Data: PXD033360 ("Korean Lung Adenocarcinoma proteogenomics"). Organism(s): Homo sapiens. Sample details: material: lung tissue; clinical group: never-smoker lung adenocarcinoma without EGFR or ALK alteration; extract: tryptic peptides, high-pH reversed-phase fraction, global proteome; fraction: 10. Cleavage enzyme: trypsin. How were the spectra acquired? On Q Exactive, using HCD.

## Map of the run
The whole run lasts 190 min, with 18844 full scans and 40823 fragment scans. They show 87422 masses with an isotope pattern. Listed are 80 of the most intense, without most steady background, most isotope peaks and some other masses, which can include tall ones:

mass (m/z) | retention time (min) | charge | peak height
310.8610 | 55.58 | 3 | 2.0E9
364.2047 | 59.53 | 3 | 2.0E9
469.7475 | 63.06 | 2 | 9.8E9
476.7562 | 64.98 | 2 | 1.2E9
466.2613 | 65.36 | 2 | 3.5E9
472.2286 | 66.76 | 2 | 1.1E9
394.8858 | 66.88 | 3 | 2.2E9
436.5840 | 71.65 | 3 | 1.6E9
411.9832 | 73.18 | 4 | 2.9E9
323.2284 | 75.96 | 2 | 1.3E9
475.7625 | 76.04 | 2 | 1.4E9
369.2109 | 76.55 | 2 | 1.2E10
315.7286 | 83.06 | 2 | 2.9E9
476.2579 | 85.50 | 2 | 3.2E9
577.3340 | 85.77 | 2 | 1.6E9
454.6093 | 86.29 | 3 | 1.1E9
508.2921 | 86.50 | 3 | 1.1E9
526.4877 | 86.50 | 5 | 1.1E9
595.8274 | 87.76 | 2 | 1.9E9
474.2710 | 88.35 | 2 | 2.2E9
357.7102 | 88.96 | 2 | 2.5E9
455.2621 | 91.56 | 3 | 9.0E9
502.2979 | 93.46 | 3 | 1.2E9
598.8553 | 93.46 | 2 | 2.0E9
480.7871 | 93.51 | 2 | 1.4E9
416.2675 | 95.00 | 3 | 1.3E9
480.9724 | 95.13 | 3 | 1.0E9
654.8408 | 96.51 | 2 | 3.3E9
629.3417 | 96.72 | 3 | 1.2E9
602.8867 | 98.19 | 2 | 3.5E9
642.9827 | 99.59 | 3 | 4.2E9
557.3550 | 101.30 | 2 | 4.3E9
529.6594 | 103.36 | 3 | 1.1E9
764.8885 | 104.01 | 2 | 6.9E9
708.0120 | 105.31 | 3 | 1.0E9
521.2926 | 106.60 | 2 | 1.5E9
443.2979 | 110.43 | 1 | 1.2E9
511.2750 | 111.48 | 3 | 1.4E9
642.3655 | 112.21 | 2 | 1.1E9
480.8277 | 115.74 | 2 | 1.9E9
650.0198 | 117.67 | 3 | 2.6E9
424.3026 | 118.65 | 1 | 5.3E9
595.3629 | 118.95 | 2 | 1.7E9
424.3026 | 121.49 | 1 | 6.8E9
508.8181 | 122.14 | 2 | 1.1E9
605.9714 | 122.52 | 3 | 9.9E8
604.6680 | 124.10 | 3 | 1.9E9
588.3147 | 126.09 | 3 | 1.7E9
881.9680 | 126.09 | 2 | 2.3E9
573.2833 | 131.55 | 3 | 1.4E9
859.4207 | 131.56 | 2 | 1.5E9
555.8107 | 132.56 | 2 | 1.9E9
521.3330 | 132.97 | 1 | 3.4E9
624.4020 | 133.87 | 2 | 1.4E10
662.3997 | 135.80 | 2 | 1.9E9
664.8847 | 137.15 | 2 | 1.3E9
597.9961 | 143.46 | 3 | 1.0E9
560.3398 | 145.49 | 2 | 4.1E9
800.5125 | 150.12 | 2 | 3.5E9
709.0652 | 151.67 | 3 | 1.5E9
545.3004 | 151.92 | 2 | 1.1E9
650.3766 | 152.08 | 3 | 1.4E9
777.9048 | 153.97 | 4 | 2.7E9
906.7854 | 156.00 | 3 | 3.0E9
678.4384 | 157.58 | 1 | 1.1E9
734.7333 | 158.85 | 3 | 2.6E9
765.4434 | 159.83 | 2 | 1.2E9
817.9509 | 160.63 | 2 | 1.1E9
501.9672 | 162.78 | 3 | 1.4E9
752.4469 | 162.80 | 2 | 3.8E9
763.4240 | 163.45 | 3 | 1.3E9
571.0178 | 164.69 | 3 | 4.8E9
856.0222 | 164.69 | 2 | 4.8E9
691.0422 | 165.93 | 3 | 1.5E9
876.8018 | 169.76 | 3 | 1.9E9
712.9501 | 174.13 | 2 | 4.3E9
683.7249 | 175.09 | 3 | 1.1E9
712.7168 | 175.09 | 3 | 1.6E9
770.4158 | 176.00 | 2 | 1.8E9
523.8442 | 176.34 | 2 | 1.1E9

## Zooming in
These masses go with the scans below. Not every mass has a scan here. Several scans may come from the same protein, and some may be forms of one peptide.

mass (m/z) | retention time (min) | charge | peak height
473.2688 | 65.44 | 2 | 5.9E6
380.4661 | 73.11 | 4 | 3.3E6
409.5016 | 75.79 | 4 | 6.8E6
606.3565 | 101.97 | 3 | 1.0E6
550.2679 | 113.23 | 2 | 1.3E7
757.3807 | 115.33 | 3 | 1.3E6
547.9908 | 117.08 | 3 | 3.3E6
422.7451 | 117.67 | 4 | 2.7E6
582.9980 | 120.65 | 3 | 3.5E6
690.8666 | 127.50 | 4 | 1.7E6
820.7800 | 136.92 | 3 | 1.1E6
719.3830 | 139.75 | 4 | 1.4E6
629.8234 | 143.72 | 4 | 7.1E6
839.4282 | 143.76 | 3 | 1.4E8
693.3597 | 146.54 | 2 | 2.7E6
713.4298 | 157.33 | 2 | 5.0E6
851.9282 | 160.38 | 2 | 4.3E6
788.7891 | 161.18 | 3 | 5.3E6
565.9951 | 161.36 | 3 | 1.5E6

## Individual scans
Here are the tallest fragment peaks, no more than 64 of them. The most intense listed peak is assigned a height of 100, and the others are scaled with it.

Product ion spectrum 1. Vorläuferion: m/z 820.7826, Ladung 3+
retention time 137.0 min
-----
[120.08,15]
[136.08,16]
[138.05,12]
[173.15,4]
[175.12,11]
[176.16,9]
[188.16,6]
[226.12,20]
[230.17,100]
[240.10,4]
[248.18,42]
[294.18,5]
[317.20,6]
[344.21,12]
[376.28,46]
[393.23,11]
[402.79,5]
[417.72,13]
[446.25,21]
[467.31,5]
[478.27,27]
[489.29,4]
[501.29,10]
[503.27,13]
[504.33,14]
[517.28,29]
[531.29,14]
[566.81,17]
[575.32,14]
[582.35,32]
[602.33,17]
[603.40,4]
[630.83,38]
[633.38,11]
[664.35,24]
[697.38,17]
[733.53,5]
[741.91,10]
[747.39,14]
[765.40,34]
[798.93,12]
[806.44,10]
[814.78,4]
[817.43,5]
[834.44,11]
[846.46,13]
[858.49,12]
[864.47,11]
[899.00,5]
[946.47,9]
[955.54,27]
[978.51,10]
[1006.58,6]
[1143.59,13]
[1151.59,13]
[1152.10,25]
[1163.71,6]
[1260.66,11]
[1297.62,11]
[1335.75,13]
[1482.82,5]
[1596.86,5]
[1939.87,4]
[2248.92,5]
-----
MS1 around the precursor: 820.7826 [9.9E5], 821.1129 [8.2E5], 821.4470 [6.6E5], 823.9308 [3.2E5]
Identified fragments: 230.17 [intact tag] | 376.28 [y1] | 765.40 [b5] | 582.35 [y6++] | 517.28 [b3] | 664.35 [b4] | 446.25 [b2] | 120.08 [immonium F] | 747.39 [b5-H2O] | 846.46 [b6-H2O] | 1335.75 [y8] | 798.93 [y10++] | 1297.62 [b10] | 864.47 [b6] | 978.51 [b7] | 741.91 [y9++] | 317.20 [b1] | 1163.71 [y6] | 1596.86 [y10] | 1482.82 [y9] | 402.79 [y3++] | 467.31 [y4++] | 733.53 [y2] | 899.00 [y12++] | 489.29 [a3] | 814.78 [p-H2O+++]
Proposed peptide: (tmt)-SEAFTVNFGDTEEAK(tmt)K(tmt) [0.99]
Protein: Alpha-1-antitrypsin (SERPINA1, P01009)

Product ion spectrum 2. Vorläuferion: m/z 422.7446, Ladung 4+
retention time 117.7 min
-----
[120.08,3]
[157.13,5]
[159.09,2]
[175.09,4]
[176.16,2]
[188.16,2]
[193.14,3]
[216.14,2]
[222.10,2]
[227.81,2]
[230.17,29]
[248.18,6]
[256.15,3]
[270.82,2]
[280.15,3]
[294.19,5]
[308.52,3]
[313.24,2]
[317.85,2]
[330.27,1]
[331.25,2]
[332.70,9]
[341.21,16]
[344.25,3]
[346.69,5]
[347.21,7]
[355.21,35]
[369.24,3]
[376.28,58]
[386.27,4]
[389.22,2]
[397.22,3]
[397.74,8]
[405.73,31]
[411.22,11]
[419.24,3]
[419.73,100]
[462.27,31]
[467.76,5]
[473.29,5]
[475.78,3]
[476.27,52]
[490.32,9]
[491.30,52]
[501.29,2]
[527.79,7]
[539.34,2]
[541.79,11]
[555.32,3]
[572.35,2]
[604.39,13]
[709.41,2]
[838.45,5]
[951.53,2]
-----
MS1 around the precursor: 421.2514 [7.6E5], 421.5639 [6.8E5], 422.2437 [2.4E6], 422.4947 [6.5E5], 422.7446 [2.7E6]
Identified fragments: no assignments
Proposed peptide: unknown

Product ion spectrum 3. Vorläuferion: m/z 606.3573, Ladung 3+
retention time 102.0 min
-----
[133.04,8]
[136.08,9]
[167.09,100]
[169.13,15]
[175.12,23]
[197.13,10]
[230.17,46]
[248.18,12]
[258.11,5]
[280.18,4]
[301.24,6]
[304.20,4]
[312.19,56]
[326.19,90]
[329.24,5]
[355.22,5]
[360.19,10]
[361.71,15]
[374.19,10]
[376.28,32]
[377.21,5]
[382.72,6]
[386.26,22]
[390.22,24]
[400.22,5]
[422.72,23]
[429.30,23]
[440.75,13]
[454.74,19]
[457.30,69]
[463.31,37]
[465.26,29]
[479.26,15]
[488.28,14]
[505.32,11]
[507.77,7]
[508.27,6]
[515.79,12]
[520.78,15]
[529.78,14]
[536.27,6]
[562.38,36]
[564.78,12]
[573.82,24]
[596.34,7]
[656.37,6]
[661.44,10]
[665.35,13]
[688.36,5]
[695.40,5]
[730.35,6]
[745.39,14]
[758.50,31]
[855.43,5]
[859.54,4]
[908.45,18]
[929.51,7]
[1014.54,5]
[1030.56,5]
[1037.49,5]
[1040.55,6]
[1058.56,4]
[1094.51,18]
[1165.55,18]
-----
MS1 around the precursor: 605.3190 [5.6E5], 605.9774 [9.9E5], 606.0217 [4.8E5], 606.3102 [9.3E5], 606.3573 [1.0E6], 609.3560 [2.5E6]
Identified fragments: 230.17 [intact tag] | 463.31 [y2] | 562.38 [y3] | 376.28 [y1] | 758.50 [y5] | 422.72 [b5++] | 479.26 [b6++] | 520.78 [b7-H2O++] | 529.78 [b7++] | 374.19 [b4++] | 661.44 [y4] | 133.04 [immonium C(cam)] | 1040.55 [b7-H2O] | 730.35 [b4-NH3] | 1030.56 [a7] | 859.54 [y6] | 1058.56 [b7]
Proposed peptide: (tmt)-RNSC(cam)PLTPVVSK(tmt) selected as M+1 [0.99]
Protein: rRNA methyltransferase 1, mitochondrial (MRM1, Q6IN84)

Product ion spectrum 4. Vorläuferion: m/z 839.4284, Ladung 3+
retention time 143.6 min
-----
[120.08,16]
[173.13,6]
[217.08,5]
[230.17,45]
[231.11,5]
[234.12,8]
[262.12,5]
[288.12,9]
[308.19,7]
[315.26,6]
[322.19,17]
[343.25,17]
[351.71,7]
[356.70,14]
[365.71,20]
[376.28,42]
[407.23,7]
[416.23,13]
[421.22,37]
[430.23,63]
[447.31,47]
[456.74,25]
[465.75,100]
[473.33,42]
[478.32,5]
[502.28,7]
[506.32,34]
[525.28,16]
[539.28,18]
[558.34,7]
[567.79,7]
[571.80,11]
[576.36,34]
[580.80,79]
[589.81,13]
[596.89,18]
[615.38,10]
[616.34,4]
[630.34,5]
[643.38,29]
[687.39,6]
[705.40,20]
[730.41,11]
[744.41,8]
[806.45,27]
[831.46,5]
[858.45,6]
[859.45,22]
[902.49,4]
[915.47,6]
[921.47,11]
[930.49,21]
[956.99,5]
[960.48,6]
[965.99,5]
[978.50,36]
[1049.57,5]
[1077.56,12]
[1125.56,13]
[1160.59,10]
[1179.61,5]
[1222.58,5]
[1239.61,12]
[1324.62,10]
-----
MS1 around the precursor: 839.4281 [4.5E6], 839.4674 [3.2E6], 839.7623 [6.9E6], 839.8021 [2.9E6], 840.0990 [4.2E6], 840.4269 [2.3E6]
Identified fragments: 465.75 [b6++] | 580.80 [b8-H2O++] | 430.23 [b5++] | 447.31 [y2] | 230.17 [intact tag] | 376.28 [y1] | 421.22 [b5-H2O++] | 978.50 [y7] | 576.36 [y3] | 506.32 [b2] | 643.38 [b3] | 806.45 [y5] | 456.74 [b6-H2O++] | 859.45 [b5] | 930.49 [b6] | 705.40 [y4] | 365.71 [b4++] | 539.28 [b7++] | 343.25 [b1] | 322.19 [b3++] | 120.08 [immonium F] | 356.70 [b4-H2O++] | 589.81 [b8++] | 1125.56 [y8] | 1239.61 [y9] | 1077.56 [b7] | 730.41 [b4] | 921.47 [y6] | 1160.59 [b8-H2O] | 615.38 [a3] | 288.12 [int. SEA] | 234.12 [int. NF-CO] | 558.34 [y3-H2O] | 960.48 [y7-H2O] | 315.26 [a1] | 687.39 [y4-H2O] | 1222.58 [y9-NH3] | 1049.57 [a7] | 831.46 [a5] | 262.12 [int. NF] | 478.32 [a2] | 630.34 [b9-H2O++] | 217.08 [int. SE] | 902.49 [a6]
Proposed peptide: (tmt)-LYHSEAFTVNFGDTEEAK(tmt) [0.99]
Protein: Alpha-1-antitrypsin (SERPINA1, P01009)

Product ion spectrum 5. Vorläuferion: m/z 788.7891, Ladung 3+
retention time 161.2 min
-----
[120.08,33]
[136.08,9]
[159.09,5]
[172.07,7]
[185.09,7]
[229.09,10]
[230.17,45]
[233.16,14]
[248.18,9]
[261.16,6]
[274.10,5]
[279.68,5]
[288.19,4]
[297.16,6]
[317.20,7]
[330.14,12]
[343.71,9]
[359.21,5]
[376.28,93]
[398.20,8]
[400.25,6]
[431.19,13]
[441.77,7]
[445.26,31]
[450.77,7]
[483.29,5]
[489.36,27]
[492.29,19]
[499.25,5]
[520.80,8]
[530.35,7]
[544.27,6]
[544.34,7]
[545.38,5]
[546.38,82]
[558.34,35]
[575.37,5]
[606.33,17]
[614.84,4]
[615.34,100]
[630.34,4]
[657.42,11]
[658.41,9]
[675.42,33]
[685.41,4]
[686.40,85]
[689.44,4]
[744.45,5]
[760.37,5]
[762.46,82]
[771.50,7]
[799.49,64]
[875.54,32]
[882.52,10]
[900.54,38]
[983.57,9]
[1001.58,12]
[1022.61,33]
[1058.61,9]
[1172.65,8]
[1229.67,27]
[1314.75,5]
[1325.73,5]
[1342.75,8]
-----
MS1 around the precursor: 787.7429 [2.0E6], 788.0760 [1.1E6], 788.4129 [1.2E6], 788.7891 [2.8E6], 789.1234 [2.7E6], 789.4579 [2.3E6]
Identified fragments: 376.28 [y1] | 686.40 [b4] | 546.38 [y3] | 762.46 [y5] | 799.49 [b5] | 230.17 [intact tag] | 900.54 [b6] | 558.34 [b3] | 120.08 [immonium F] | 1022.61 [y7] | 675.42 [y4] | 875.54 [y6] | 445.26 [b2] | 489.36 [y2] | 1229.67 [b10] | 233.16 [int. LF-CO] | 330.14 [int. TGNG] | 1001.58 [b7] | 657.42 [y4-H2O] | 229.09 [int. GNG] | 882.52 [b6-H2O] | 658.41 [a4] | 983.57 [b7-H2O] | 1058.61 [b8] | 1172.65 [b9] | 1342.75 [b11] | 771.50 [a5] | 172.07 [int. GN] | 530.35 [a3] | 317.20 [b1] | 261.16 [int. LF] | 744.45 [y5-H2O] | 1325.73 [b11-NH3] | 274.10 [int. SEG] | 1314.75 [a11]
Proposed peptide: (tmt)-SQLQLTTGNGLFLSEGLK(tmt) [0.99]
Protein: Alpha-1-antitrypsin (SERPINA1, P01009)

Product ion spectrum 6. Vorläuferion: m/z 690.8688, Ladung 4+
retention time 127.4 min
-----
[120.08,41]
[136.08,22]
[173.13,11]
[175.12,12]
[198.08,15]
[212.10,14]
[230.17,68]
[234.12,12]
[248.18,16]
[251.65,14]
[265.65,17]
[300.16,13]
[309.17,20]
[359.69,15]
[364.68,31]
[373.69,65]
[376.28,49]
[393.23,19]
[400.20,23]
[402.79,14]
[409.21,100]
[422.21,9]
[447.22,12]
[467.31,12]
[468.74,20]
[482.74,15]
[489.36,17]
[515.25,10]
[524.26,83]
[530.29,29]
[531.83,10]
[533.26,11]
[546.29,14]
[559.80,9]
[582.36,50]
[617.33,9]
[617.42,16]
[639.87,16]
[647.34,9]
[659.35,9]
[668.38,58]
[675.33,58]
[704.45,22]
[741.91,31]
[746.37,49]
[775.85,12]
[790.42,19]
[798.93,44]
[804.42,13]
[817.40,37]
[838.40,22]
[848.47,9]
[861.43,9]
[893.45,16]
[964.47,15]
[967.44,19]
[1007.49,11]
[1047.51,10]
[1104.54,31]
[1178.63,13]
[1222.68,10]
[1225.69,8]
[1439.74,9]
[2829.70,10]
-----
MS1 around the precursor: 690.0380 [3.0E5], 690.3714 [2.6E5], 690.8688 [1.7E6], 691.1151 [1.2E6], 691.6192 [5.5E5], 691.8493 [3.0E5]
Against scan 1, the neutral mass is about 300.12 Da heavier. The peaks in common include that scan's y1, y3++, y4++, y6++, y9++ and y10++. Moved by the same mass: that scan's b1 to 617.33 (b3 here), b2 to 746.37 (b4 here), b3 to 817.40 (b5 here), b4 to 964.47 (b6 here).
Identified fragments: 409.21 [b5++] | 524.26 [b7-H2O++] | 230.17 [intact tag] | 373.69 [b4++] | 668.38 [y8++] | 582.36 [y6++] | 746.37 [b4] | 376.28 [y1] | 798.93 [y10++] | 120.08 [immonium F] | 817.40 [b5] | 741.91 [y9++] | 364.68 [b4-H2O++] | 530.29 [b2] | 400.20 [b5-H2O++] | 136.08 [immonium Y] | 309.17 [b3++] | 790.42 [y10-NH3++] | 393.23 [b1] | 265.65 [b2++] | 639.87 [y7++] | 964.47 [b6] | 482.74 [b6++] | 402.79 [y3++] | 300.16 [b3-H2O++] | 467.31 [y4++] | 533.26 [b7++] | 531.83 [y5++] | 1047.51 [b7-H2O] | 848.47 [y11++] | 617.33 [b3]
Proposed peptide: (tmt)-YHSEAFTVNFGDTEEAK(tmt)K(tmt) [0.99]
Protein: Alpha-1-antitrypsin (SERPINA1, P01009)

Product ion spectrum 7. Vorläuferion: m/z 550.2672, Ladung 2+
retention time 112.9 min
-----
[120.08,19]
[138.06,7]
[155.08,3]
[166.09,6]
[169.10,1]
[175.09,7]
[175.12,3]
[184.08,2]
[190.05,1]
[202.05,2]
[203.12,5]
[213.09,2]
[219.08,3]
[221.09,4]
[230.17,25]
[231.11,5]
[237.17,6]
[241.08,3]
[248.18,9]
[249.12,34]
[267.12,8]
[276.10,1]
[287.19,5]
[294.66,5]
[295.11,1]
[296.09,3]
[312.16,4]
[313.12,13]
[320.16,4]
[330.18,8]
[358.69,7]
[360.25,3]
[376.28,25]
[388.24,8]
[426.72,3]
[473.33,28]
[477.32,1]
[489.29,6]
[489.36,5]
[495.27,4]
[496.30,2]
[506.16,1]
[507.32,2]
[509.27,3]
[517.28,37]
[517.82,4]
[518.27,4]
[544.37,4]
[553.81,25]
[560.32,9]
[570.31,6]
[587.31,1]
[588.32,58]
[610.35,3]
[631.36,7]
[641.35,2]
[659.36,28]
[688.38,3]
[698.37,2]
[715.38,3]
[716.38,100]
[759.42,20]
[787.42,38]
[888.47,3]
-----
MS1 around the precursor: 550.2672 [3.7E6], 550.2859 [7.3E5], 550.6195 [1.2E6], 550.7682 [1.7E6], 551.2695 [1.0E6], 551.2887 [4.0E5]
Identified fragments: 716.38 [b6] | 588.32 [b4] | 787.42 [b7] | 517.28 [b3] | 249.12 [y2-CH4SO] | 659.36 [b5] | 230.17 [intact tag] | 759.42 [a7] | 120.08 [immonium F] | 313.12 [y2] | 560.32 [a4] | 388.24 [b2] | 631.36 [a5] | 489.29 [a3] | 570.31 [b4-H2O] | 166.09 [y1] | 287.19 [b1] | 518.27 [p-CH4SO++] | 320.16 [y3-CH4SO] | 219.08 [int. AM(ox)] | 360.25 [a2] | 688.38 [a6] | 641.35 [b5-H2O] | 698.37 [b6-H2O] | 295.11 [y2-H2O] | 276.10 [int. GAM(ox)]
Proposed peptide: (tmt)-GTEAAGAM(ox)F [0.99]
Protein: Alpha-1-antitrypsin (SERPINA1, P01009)

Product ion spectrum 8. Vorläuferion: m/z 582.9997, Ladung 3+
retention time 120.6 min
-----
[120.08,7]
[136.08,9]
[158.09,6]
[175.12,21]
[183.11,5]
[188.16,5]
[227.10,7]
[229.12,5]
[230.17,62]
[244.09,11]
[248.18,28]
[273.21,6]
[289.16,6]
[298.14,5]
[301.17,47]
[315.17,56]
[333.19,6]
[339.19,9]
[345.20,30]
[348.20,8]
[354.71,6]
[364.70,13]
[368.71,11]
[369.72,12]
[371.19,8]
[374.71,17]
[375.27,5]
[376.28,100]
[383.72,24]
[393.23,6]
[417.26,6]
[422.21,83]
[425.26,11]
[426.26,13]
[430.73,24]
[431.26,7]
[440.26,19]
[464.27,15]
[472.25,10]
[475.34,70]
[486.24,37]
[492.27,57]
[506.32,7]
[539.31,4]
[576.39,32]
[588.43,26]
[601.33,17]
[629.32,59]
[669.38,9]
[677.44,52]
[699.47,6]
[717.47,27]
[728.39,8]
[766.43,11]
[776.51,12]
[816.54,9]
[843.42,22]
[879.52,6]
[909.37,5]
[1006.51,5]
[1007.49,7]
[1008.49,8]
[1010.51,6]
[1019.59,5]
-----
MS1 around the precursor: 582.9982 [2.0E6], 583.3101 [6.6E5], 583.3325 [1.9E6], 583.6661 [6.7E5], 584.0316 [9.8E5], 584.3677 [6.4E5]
Identified fragments: 376.28 [y1] | 422.21 [b5++] | 475.34 [y2] | 230.17 [intact tag] | 629.32 [b3] | 492.27 [b2] | 315.17 [b3++] | 677.44 [y4] | 486.24 [b6++] | 576.39 [y3] | 345.20 [b1] | 843.42 [b5] | 601.33 [a3] | 464.27 [a2] | 364.70 [b4++] | 776.51 [y5] | 244.09 [int. DQ] | 728.39 [b4] | 120.08 [immonium F] | 1019.59 [y7]
Proposed peptide: (tmt)-DFHVDQVTTVK(tmt) [0.99]
Protein: Alpha-1-antitrypsin (SERPINA1, P01009)

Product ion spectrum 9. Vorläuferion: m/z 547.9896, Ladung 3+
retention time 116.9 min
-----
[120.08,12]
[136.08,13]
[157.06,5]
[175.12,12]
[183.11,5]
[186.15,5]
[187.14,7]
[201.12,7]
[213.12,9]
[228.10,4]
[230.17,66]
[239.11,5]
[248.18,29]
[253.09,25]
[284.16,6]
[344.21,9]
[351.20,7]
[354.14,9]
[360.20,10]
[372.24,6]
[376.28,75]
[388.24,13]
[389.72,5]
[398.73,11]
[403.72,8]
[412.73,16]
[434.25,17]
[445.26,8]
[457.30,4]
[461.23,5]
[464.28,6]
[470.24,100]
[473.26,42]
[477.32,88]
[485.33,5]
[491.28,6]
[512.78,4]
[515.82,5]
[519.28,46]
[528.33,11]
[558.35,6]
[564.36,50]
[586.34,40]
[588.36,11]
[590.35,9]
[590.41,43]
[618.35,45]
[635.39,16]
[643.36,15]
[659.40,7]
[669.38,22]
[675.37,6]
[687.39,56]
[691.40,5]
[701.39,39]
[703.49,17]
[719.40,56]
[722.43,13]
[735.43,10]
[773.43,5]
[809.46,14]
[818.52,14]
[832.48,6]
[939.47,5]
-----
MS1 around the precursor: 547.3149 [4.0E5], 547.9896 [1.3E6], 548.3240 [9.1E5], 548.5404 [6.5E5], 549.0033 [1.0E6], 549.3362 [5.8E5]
Identified fragments: 470.24 [b6++] | 477.32 [y2] | 376.28 [y1] | 230.17 [intact tag] | 687.39 [b4] | 590.41 [y3] | 473.26 [b2] | 586.34 [b3] | 253.09 [int. HD] | 669.38 [b4-H2O] | 703.49 [y4] | 412.73 [b5++] | 818.52 [y5] | 354.14 [int. THD] | 344.21 [b1] | 445.26 [a2] | 403.72 [b5-H2O++] | 558.35 [a3] | 939.47 [b6] | 461.23 [b6-H2O++] | 239.11 [int. TH]
Proposed peptide: (tmt)-NELTHDIITK(tmt) [0.99]
Protein: Alpha-1-antitrypsin (SERPINA1, P01009)

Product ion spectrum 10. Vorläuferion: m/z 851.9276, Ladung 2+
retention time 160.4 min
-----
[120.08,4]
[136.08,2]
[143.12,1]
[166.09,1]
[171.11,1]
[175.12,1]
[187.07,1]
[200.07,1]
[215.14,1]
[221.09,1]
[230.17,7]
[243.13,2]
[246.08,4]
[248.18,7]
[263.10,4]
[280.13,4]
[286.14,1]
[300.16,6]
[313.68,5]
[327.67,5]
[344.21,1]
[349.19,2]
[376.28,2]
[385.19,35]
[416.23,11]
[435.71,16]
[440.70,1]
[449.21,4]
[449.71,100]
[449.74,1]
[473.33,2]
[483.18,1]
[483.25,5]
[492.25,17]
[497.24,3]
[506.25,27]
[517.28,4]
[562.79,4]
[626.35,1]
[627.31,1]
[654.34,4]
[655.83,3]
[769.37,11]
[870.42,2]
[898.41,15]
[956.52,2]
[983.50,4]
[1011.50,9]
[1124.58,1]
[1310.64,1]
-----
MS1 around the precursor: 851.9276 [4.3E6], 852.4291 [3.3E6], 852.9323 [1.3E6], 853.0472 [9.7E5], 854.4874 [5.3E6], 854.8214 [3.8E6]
Identified fragments: 449.71 [b6++] | 506.25 [b7++] | 898.41 [b6] | 416.23 [b2] | 769.37 [b5] | 1011.50 [b7] | 230.17 [intact tag] | 300.16 [int. LEG] | 562.79 [b8++] | 654.34 [b4] | 983.50 [a7] | 120.08 [immonium F] | 517.28 [b3] | 280.13 [y2] | 263.10 [y2-NH3] | 655.83 [b10++] | 497.24 [b7-H2O++] | 870.42 [a6] | 243.13 [int. EI] | 440.70 [b6-H2O++] | 1124.58 [b8] | 187.07 [int. EG] | 627.31 [b9++] | 483.18 [int. THDE] | 143.12 [int. GL-CO] | 171.11 [int. GL] | 1310.64 [b10] | 166.09 [y1] | 215.14 [int. EI-CO] | 626.35 [a4]
Proposed peptide: (tmt)-ADTHDEILEGLNF [0.99]
Protein: Alpha-1-antitrypsin (SERPINA1, P01009)

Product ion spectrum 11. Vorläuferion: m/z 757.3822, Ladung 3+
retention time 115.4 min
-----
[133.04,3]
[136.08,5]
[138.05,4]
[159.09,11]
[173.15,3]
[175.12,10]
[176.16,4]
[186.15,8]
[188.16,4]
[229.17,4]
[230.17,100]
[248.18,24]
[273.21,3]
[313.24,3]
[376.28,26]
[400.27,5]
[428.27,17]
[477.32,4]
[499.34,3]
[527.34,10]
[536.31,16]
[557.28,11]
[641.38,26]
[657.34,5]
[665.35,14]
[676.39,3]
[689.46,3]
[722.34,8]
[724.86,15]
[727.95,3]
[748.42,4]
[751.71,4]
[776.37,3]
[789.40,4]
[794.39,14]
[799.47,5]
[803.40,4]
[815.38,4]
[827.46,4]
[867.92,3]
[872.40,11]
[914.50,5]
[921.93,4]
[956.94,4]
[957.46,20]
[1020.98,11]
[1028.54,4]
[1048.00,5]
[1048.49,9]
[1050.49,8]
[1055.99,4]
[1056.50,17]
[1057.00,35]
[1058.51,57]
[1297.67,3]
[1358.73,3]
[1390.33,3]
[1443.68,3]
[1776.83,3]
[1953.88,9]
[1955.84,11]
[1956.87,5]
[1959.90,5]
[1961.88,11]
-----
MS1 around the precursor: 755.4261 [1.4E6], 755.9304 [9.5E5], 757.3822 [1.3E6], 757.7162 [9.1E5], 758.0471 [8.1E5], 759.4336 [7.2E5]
Identified fragments: 230.17 [intact tag] | 376.28 [y1] | 641.38 [b4] | 957.46 [y5] | 428.27 [b2] | 536.31 [y2] | 665.35 [y3] | 794.39 [y4] | 159.09 [immonium W] | 872.40 [y11++] | 557.28 [y6++] | 527.34 [b3] | 722.34 [y9++] | 400.27 [a2] | 657.34 [b9++] | 914.50 [b6] | 136.08 [immonium Y] | 799.47 [a5] | 921.93 [y12++] | 827.46 [b5] | 1028.54 [b7] | 815.38 [y10++] | 751.71 [p-NH3+++] | 803.40 [b11++] | 499.34 [a3] | 776.37 [y4-H2O] | 867.92 [b12++] | 1443.68 [y9] | 133.04 [immonium C(cam)]
Proposed peptide: (tmt)-PTVNWSNERYEEC(cam)K(tmt) [0.99]
Protein: Eukaryotic peptide chain release factor GTP-binding subunit ERF3A (GSPT1, P15170)

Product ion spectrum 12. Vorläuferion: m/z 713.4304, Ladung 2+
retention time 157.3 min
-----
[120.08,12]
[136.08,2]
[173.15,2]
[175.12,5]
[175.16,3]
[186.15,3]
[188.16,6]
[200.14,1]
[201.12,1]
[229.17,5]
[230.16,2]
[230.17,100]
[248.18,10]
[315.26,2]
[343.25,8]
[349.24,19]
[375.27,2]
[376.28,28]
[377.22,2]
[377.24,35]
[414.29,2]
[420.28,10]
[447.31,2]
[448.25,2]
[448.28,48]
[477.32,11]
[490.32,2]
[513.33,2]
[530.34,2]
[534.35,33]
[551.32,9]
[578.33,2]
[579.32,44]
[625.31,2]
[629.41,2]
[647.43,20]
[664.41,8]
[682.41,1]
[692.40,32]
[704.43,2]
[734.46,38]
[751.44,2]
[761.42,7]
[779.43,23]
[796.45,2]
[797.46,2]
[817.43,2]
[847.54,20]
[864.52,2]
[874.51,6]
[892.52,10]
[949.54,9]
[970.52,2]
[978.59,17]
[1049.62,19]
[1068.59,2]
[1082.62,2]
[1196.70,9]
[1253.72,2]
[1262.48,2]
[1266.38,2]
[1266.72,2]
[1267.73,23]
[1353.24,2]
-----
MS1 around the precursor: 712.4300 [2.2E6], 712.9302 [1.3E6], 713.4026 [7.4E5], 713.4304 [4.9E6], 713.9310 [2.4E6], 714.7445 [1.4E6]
Identified fragments: 230.17 [intact tag] | 448.28 [b2] | 579.32 [b3] | 734.46 [y5] | 377.24 [b1] | 534.35 [y3] | 692.40 [b4] | 376.28 [y1] | 779.43 [b5] | 847.54 [y6] | 647.43 [y4] | 1049.62 [y8] | 349.24 [a1] | 978.59 [y7] | 120.08 [immonium F] | 477.32 [y2] | 420.28 [a2] | 892.52 [b6] | 949.54 [b7] | 551.32 [a3] | 664.41 [a4] | 761.42 [b5-H2O] | 874.51 [b6-H2O] | 704.43 [p-H2O++] | 751.44 [a5] | 864.52 [a6] | 201.12 [int. LS]
Proposed peptide: (tmt)-FAMLSLGTK(tmt) [0.99]
Protein: Alpha-1-antitrypsin (SERPINA1, P01009) (or a close relative)

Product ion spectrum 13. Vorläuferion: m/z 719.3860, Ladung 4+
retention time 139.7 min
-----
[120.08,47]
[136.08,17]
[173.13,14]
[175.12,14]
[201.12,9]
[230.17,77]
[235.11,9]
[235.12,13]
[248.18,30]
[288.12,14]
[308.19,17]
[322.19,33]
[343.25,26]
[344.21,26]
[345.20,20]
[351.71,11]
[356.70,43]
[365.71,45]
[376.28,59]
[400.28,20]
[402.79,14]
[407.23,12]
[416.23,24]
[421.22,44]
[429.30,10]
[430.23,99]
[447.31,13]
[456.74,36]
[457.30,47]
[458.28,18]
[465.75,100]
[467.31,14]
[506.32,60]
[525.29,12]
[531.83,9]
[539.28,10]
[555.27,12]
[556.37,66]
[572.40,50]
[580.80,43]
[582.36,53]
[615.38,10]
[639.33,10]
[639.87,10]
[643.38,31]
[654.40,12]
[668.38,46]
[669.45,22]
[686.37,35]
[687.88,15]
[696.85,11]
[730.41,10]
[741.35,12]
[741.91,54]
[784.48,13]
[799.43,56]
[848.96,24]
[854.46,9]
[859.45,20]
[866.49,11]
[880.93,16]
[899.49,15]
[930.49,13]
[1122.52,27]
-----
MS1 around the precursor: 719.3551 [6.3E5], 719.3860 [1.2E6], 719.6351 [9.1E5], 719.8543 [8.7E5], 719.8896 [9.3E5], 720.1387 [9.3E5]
Relative to scan 6, the neutral mass is about 114.07 Da heavier. The peaks in common include scan 6's y1, y3++, y4++, y5++, y6++, y7++, y8++ and y9++.
Identified fragments: 465.75 [b6++] | 430.23 [b5++] | 230.17 [intact tag] | 506.32 [b2] | 376.28 [y1] | 799.43 [y10++] | 741.91 [y9++] | 582.36 [y6++] | 120.08 [immonium F] | 668.38 [y8++] | 365.71 [b4++] | 421.22 [b5-H2O++] | 356.70 [b4-H2O++] | 580.80 [b8-H2O++] | 456.74 [b6-H2O++] | 322.19 [b3++] | 643.38 [b3] | 343.25 [b1] | 848.96 [y11++] | 859.45 [b5] | 136.08 [immonium Y] | 899.49 [y12++] | 467.31 [y4++] | 173.13 [int. TV-CO] | 288.12 [int. SEA] | 402.79 [y3++] | 930.49 [b6] | 696.85 [b10++] | 429.30 [int. AK(tmt)] | 615.38 [a3] | 730.41 [b4] | 639.87 [y7++] | 539.28 [b7++] | 531.83 [y5++] | 201.12 [int. TV]
Proposed peptide: (tmt)-LYHSEAFTVN(deam)FGDTEEAK(tmt)K(tmt) [0.98]
Protein: Alpha-1-antitrypsin (SERPINA1, P01009)

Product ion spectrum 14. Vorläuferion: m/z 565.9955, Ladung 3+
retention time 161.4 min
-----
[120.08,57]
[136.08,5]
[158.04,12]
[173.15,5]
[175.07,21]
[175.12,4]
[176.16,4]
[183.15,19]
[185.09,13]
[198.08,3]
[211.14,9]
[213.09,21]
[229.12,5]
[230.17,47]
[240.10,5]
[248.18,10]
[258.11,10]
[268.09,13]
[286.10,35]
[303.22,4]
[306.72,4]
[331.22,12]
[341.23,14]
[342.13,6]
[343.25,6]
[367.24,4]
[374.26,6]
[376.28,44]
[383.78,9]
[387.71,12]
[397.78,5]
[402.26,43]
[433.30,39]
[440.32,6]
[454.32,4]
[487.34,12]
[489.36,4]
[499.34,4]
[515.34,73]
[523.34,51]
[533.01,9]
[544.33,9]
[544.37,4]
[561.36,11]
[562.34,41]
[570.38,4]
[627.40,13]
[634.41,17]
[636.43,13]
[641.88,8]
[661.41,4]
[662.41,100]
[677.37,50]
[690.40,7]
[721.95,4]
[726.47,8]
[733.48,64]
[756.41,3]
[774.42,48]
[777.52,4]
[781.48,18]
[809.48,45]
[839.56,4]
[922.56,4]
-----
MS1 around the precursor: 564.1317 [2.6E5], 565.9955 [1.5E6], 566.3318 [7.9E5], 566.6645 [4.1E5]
Identified fragments: 662.41 [b4] | 515.34 [b3] | 120.08 [immonium F] | 677.37 [y4] | 774.42 [y5] | 230.17 [intact tag] | 809.48 [b5] | 376.28 [y1] | 402.26 [b2] | 562.34 [y3] | 433.30 [y2] | 213.09 [int. PD] | 183.15 [int. LP-CO] | 781.48 [a5] | 634.41 [a4] | 185.09 [int. PD-CO] | 487.34 [a3] | 387.71 [y5++] | 331.22 [b1] | 211.14 [int. LP] | 544.33 [y3-H2O] | 374.26 [a2] | 342.13 [int. PDE] | 922.56 [b6] | 303.22 [a1] | 756.41 [y5-H2O]
Proposed peptide: (tmt)-TAIFFLPDEGK(tmt) [0.99]
Protein: Alpha-1-antitrypsin (SERPINA1, P01009)

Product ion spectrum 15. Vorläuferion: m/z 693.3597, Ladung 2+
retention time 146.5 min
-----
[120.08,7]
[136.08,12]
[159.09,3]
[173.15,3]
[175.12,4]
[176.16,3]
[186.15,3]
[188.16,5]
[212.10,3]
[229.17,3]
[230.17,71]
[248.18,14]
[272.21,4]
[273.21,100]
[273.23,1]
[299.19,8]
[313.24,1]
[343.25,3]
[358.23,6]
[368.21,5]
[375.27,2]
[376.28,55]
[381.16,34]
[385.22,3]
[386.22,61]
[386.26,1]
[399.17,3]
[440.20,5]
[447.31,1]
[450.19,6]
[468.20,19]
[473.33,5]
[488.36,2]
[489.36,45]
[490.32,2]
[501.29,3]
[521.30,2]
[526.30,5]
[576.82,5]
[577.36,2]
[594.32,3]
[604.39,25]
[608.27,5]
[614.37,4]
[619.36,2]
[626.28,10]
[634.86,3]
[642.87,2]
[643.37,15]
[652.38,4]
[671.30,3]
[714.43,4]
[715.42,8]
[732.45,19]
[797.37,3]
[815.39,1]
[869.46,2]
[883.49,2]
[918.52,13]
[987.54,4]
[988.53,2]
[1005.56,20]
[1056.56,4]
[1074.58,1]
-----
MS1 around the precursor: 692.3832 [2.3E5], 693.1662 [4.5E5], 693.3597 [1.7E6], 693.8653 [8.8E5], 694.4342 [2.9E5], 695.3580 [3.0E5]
Identified fragments: 230.17 [intact tag] | 376.28 [y1] | 489.36 [y2] | 381.16 [b1] | 604.39 [y3] | 1005.56 [y6] | 468.20 [b2] | 732.45 [y4] | 918.52 [y5] | 626.28 [a3] | 715.42 [y4-NH3] | 450.19 [b2-H2O] | 440.20 [a2] | 987.54 [y6-H2O] | 714.43 [y4-H2O] | 159.09 [immonium W] | 988.53 [y6-NH3]
Proposed peptide: (tmt)-C(triox)SWQDLK(tmt) [0.90]
Protein: Serine/arginine-rich splicing factor 4 (SRSF4, Q08170) (or a close relative)

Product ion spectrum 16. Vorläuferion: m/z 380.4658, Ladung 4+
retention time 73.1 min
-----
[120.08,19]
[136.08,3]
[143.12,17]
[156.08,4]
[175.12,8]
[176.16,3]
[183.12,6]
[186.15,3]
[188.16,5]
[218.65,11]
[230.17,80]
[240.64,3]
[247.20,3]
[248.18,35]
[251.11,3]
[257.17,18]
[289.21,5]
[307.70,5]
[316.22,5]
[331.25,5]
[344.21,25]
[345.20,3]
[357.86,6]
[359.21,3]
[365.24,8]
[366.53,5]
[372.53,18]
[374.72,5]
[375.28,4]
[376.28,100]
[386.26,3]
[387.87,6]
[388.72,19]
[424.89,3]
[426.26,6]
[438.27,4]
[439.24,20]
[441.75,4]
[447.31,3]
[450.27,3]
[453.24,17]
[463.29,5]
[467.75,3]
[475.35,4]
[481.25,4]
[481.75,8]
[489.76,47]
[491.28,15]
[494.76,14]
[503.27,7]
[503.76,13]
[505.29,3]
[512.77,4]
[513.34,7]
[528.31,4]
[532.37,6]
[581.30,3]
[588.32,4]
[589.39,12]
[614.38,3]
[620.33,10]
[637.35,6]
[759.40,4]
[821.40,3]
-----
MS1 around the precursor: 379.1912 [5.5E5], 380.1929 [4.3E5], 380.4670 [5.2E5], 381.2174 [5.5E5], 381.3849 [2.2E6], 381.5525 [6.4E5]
Identified fragments: 376.28 [y1] | 230.17 [intact tag] | 344.21 [b1] | 388.72 [b4++] | 120.08 [immonium F] | 257.17 [y2++] | 453.24 [b5++] | 491.28 [b2] | 494.76 [b6-H2O++] | 503.76 [b6++] | 620.33 [b3] | 513.34 [y2] | 316.22 [a1] | 463.29 [a2] | 307.70 [y3++] | 759.40 [b4-NH3] | 588.32 [y7++] | 441.75 [y5-NH3++] | 450.27 [y5++] | 614.38 [y3]
Proposed peptide: (tmt)-NFERETHK(tmt) [0.99]
Protein: Pericentriolar material 1 protein (PCM1, Q15154)

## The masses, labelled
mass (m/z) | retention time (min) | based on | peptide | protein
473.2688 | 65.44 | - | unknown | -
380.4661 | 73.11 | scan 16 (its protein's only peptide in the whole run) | (tmt)-NFERETHK(tmt) | PCM1 (rests on one peptide)
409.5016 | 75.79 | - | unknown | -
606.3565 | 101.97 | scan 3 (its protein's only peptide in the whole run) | (tmt)-RNSC(cam)PLTPVVSK(tmt) selected as M+1 | MRM1 (rests on one peptide)
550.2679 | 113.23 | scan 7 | (tmt)-GTEAAGAM(ox)F | SERPINA1
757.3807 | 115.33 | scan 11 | (tmt)-PTVNWSNERYEEC(cam)K(tmt) | GSPT1
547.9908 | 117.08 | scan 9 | (tmt)-NELTHDIITK(tmt) | SERPINA1
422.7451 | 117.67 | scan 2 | unknown | -
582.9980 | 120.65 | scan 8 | (tmt)-DFHVDQVTTVK(tmt) | SERPINA1
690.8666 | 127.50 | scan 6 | (tmt)-YHSEAFTVNFGDTEEAK(tmt)K(tmt) | SERPINA1
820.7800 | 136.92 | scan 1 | (tmt)-SEAFTVNFGDTEEAK(tmt)K(tmt) | SERPINA1
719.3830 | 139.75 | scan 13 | (tmt)-LYHSEAFTVN(deam)FGDTEEAK(tmt)K(tmt) | SERPINA1
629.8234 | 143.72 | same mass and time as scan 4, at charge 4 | (tmt)-LYHSEAFTVNFGDTEEAK(tmt) | SERPINA1
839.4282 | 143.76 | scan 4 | (tmt)-LYHSEAFTVNFGDTEEAK(tmt) | SERPINA1
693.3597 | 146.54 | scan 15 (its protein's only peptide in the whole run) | (tmt)-C(triox)SWQDLK(tmt) | SRSF4 (or a close relative) (rests on one peptide)
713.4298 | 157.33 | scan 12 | (tmt)-FAMLSLGTK(tmt) | SERPINA1 (or a close relative)
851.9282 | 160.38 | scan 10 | (tmt)-ADTHDEILEGLNF | SERPINA1
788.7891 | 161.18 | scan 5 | (tmt)-SQLQLTTGNGLFLSEGLK(tmt) | SERPINA1
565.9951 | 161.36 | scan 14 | (tmt)-TAIFFLPDEGK(tmt) | SERPINA1

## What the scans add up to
- Scans 1, 4, 5, 6, 7, 8, 9, 10, 12, 13 and 14: 11 peptides of Alpha-1-antitrypsin (SERPINA1, P01009). These scans cover residues 85-106, 132-149, 161-179, 231-241, 273-283, 289-298 and 368-376 of its 418 residues. 1 of the peptides could also come from a close relative.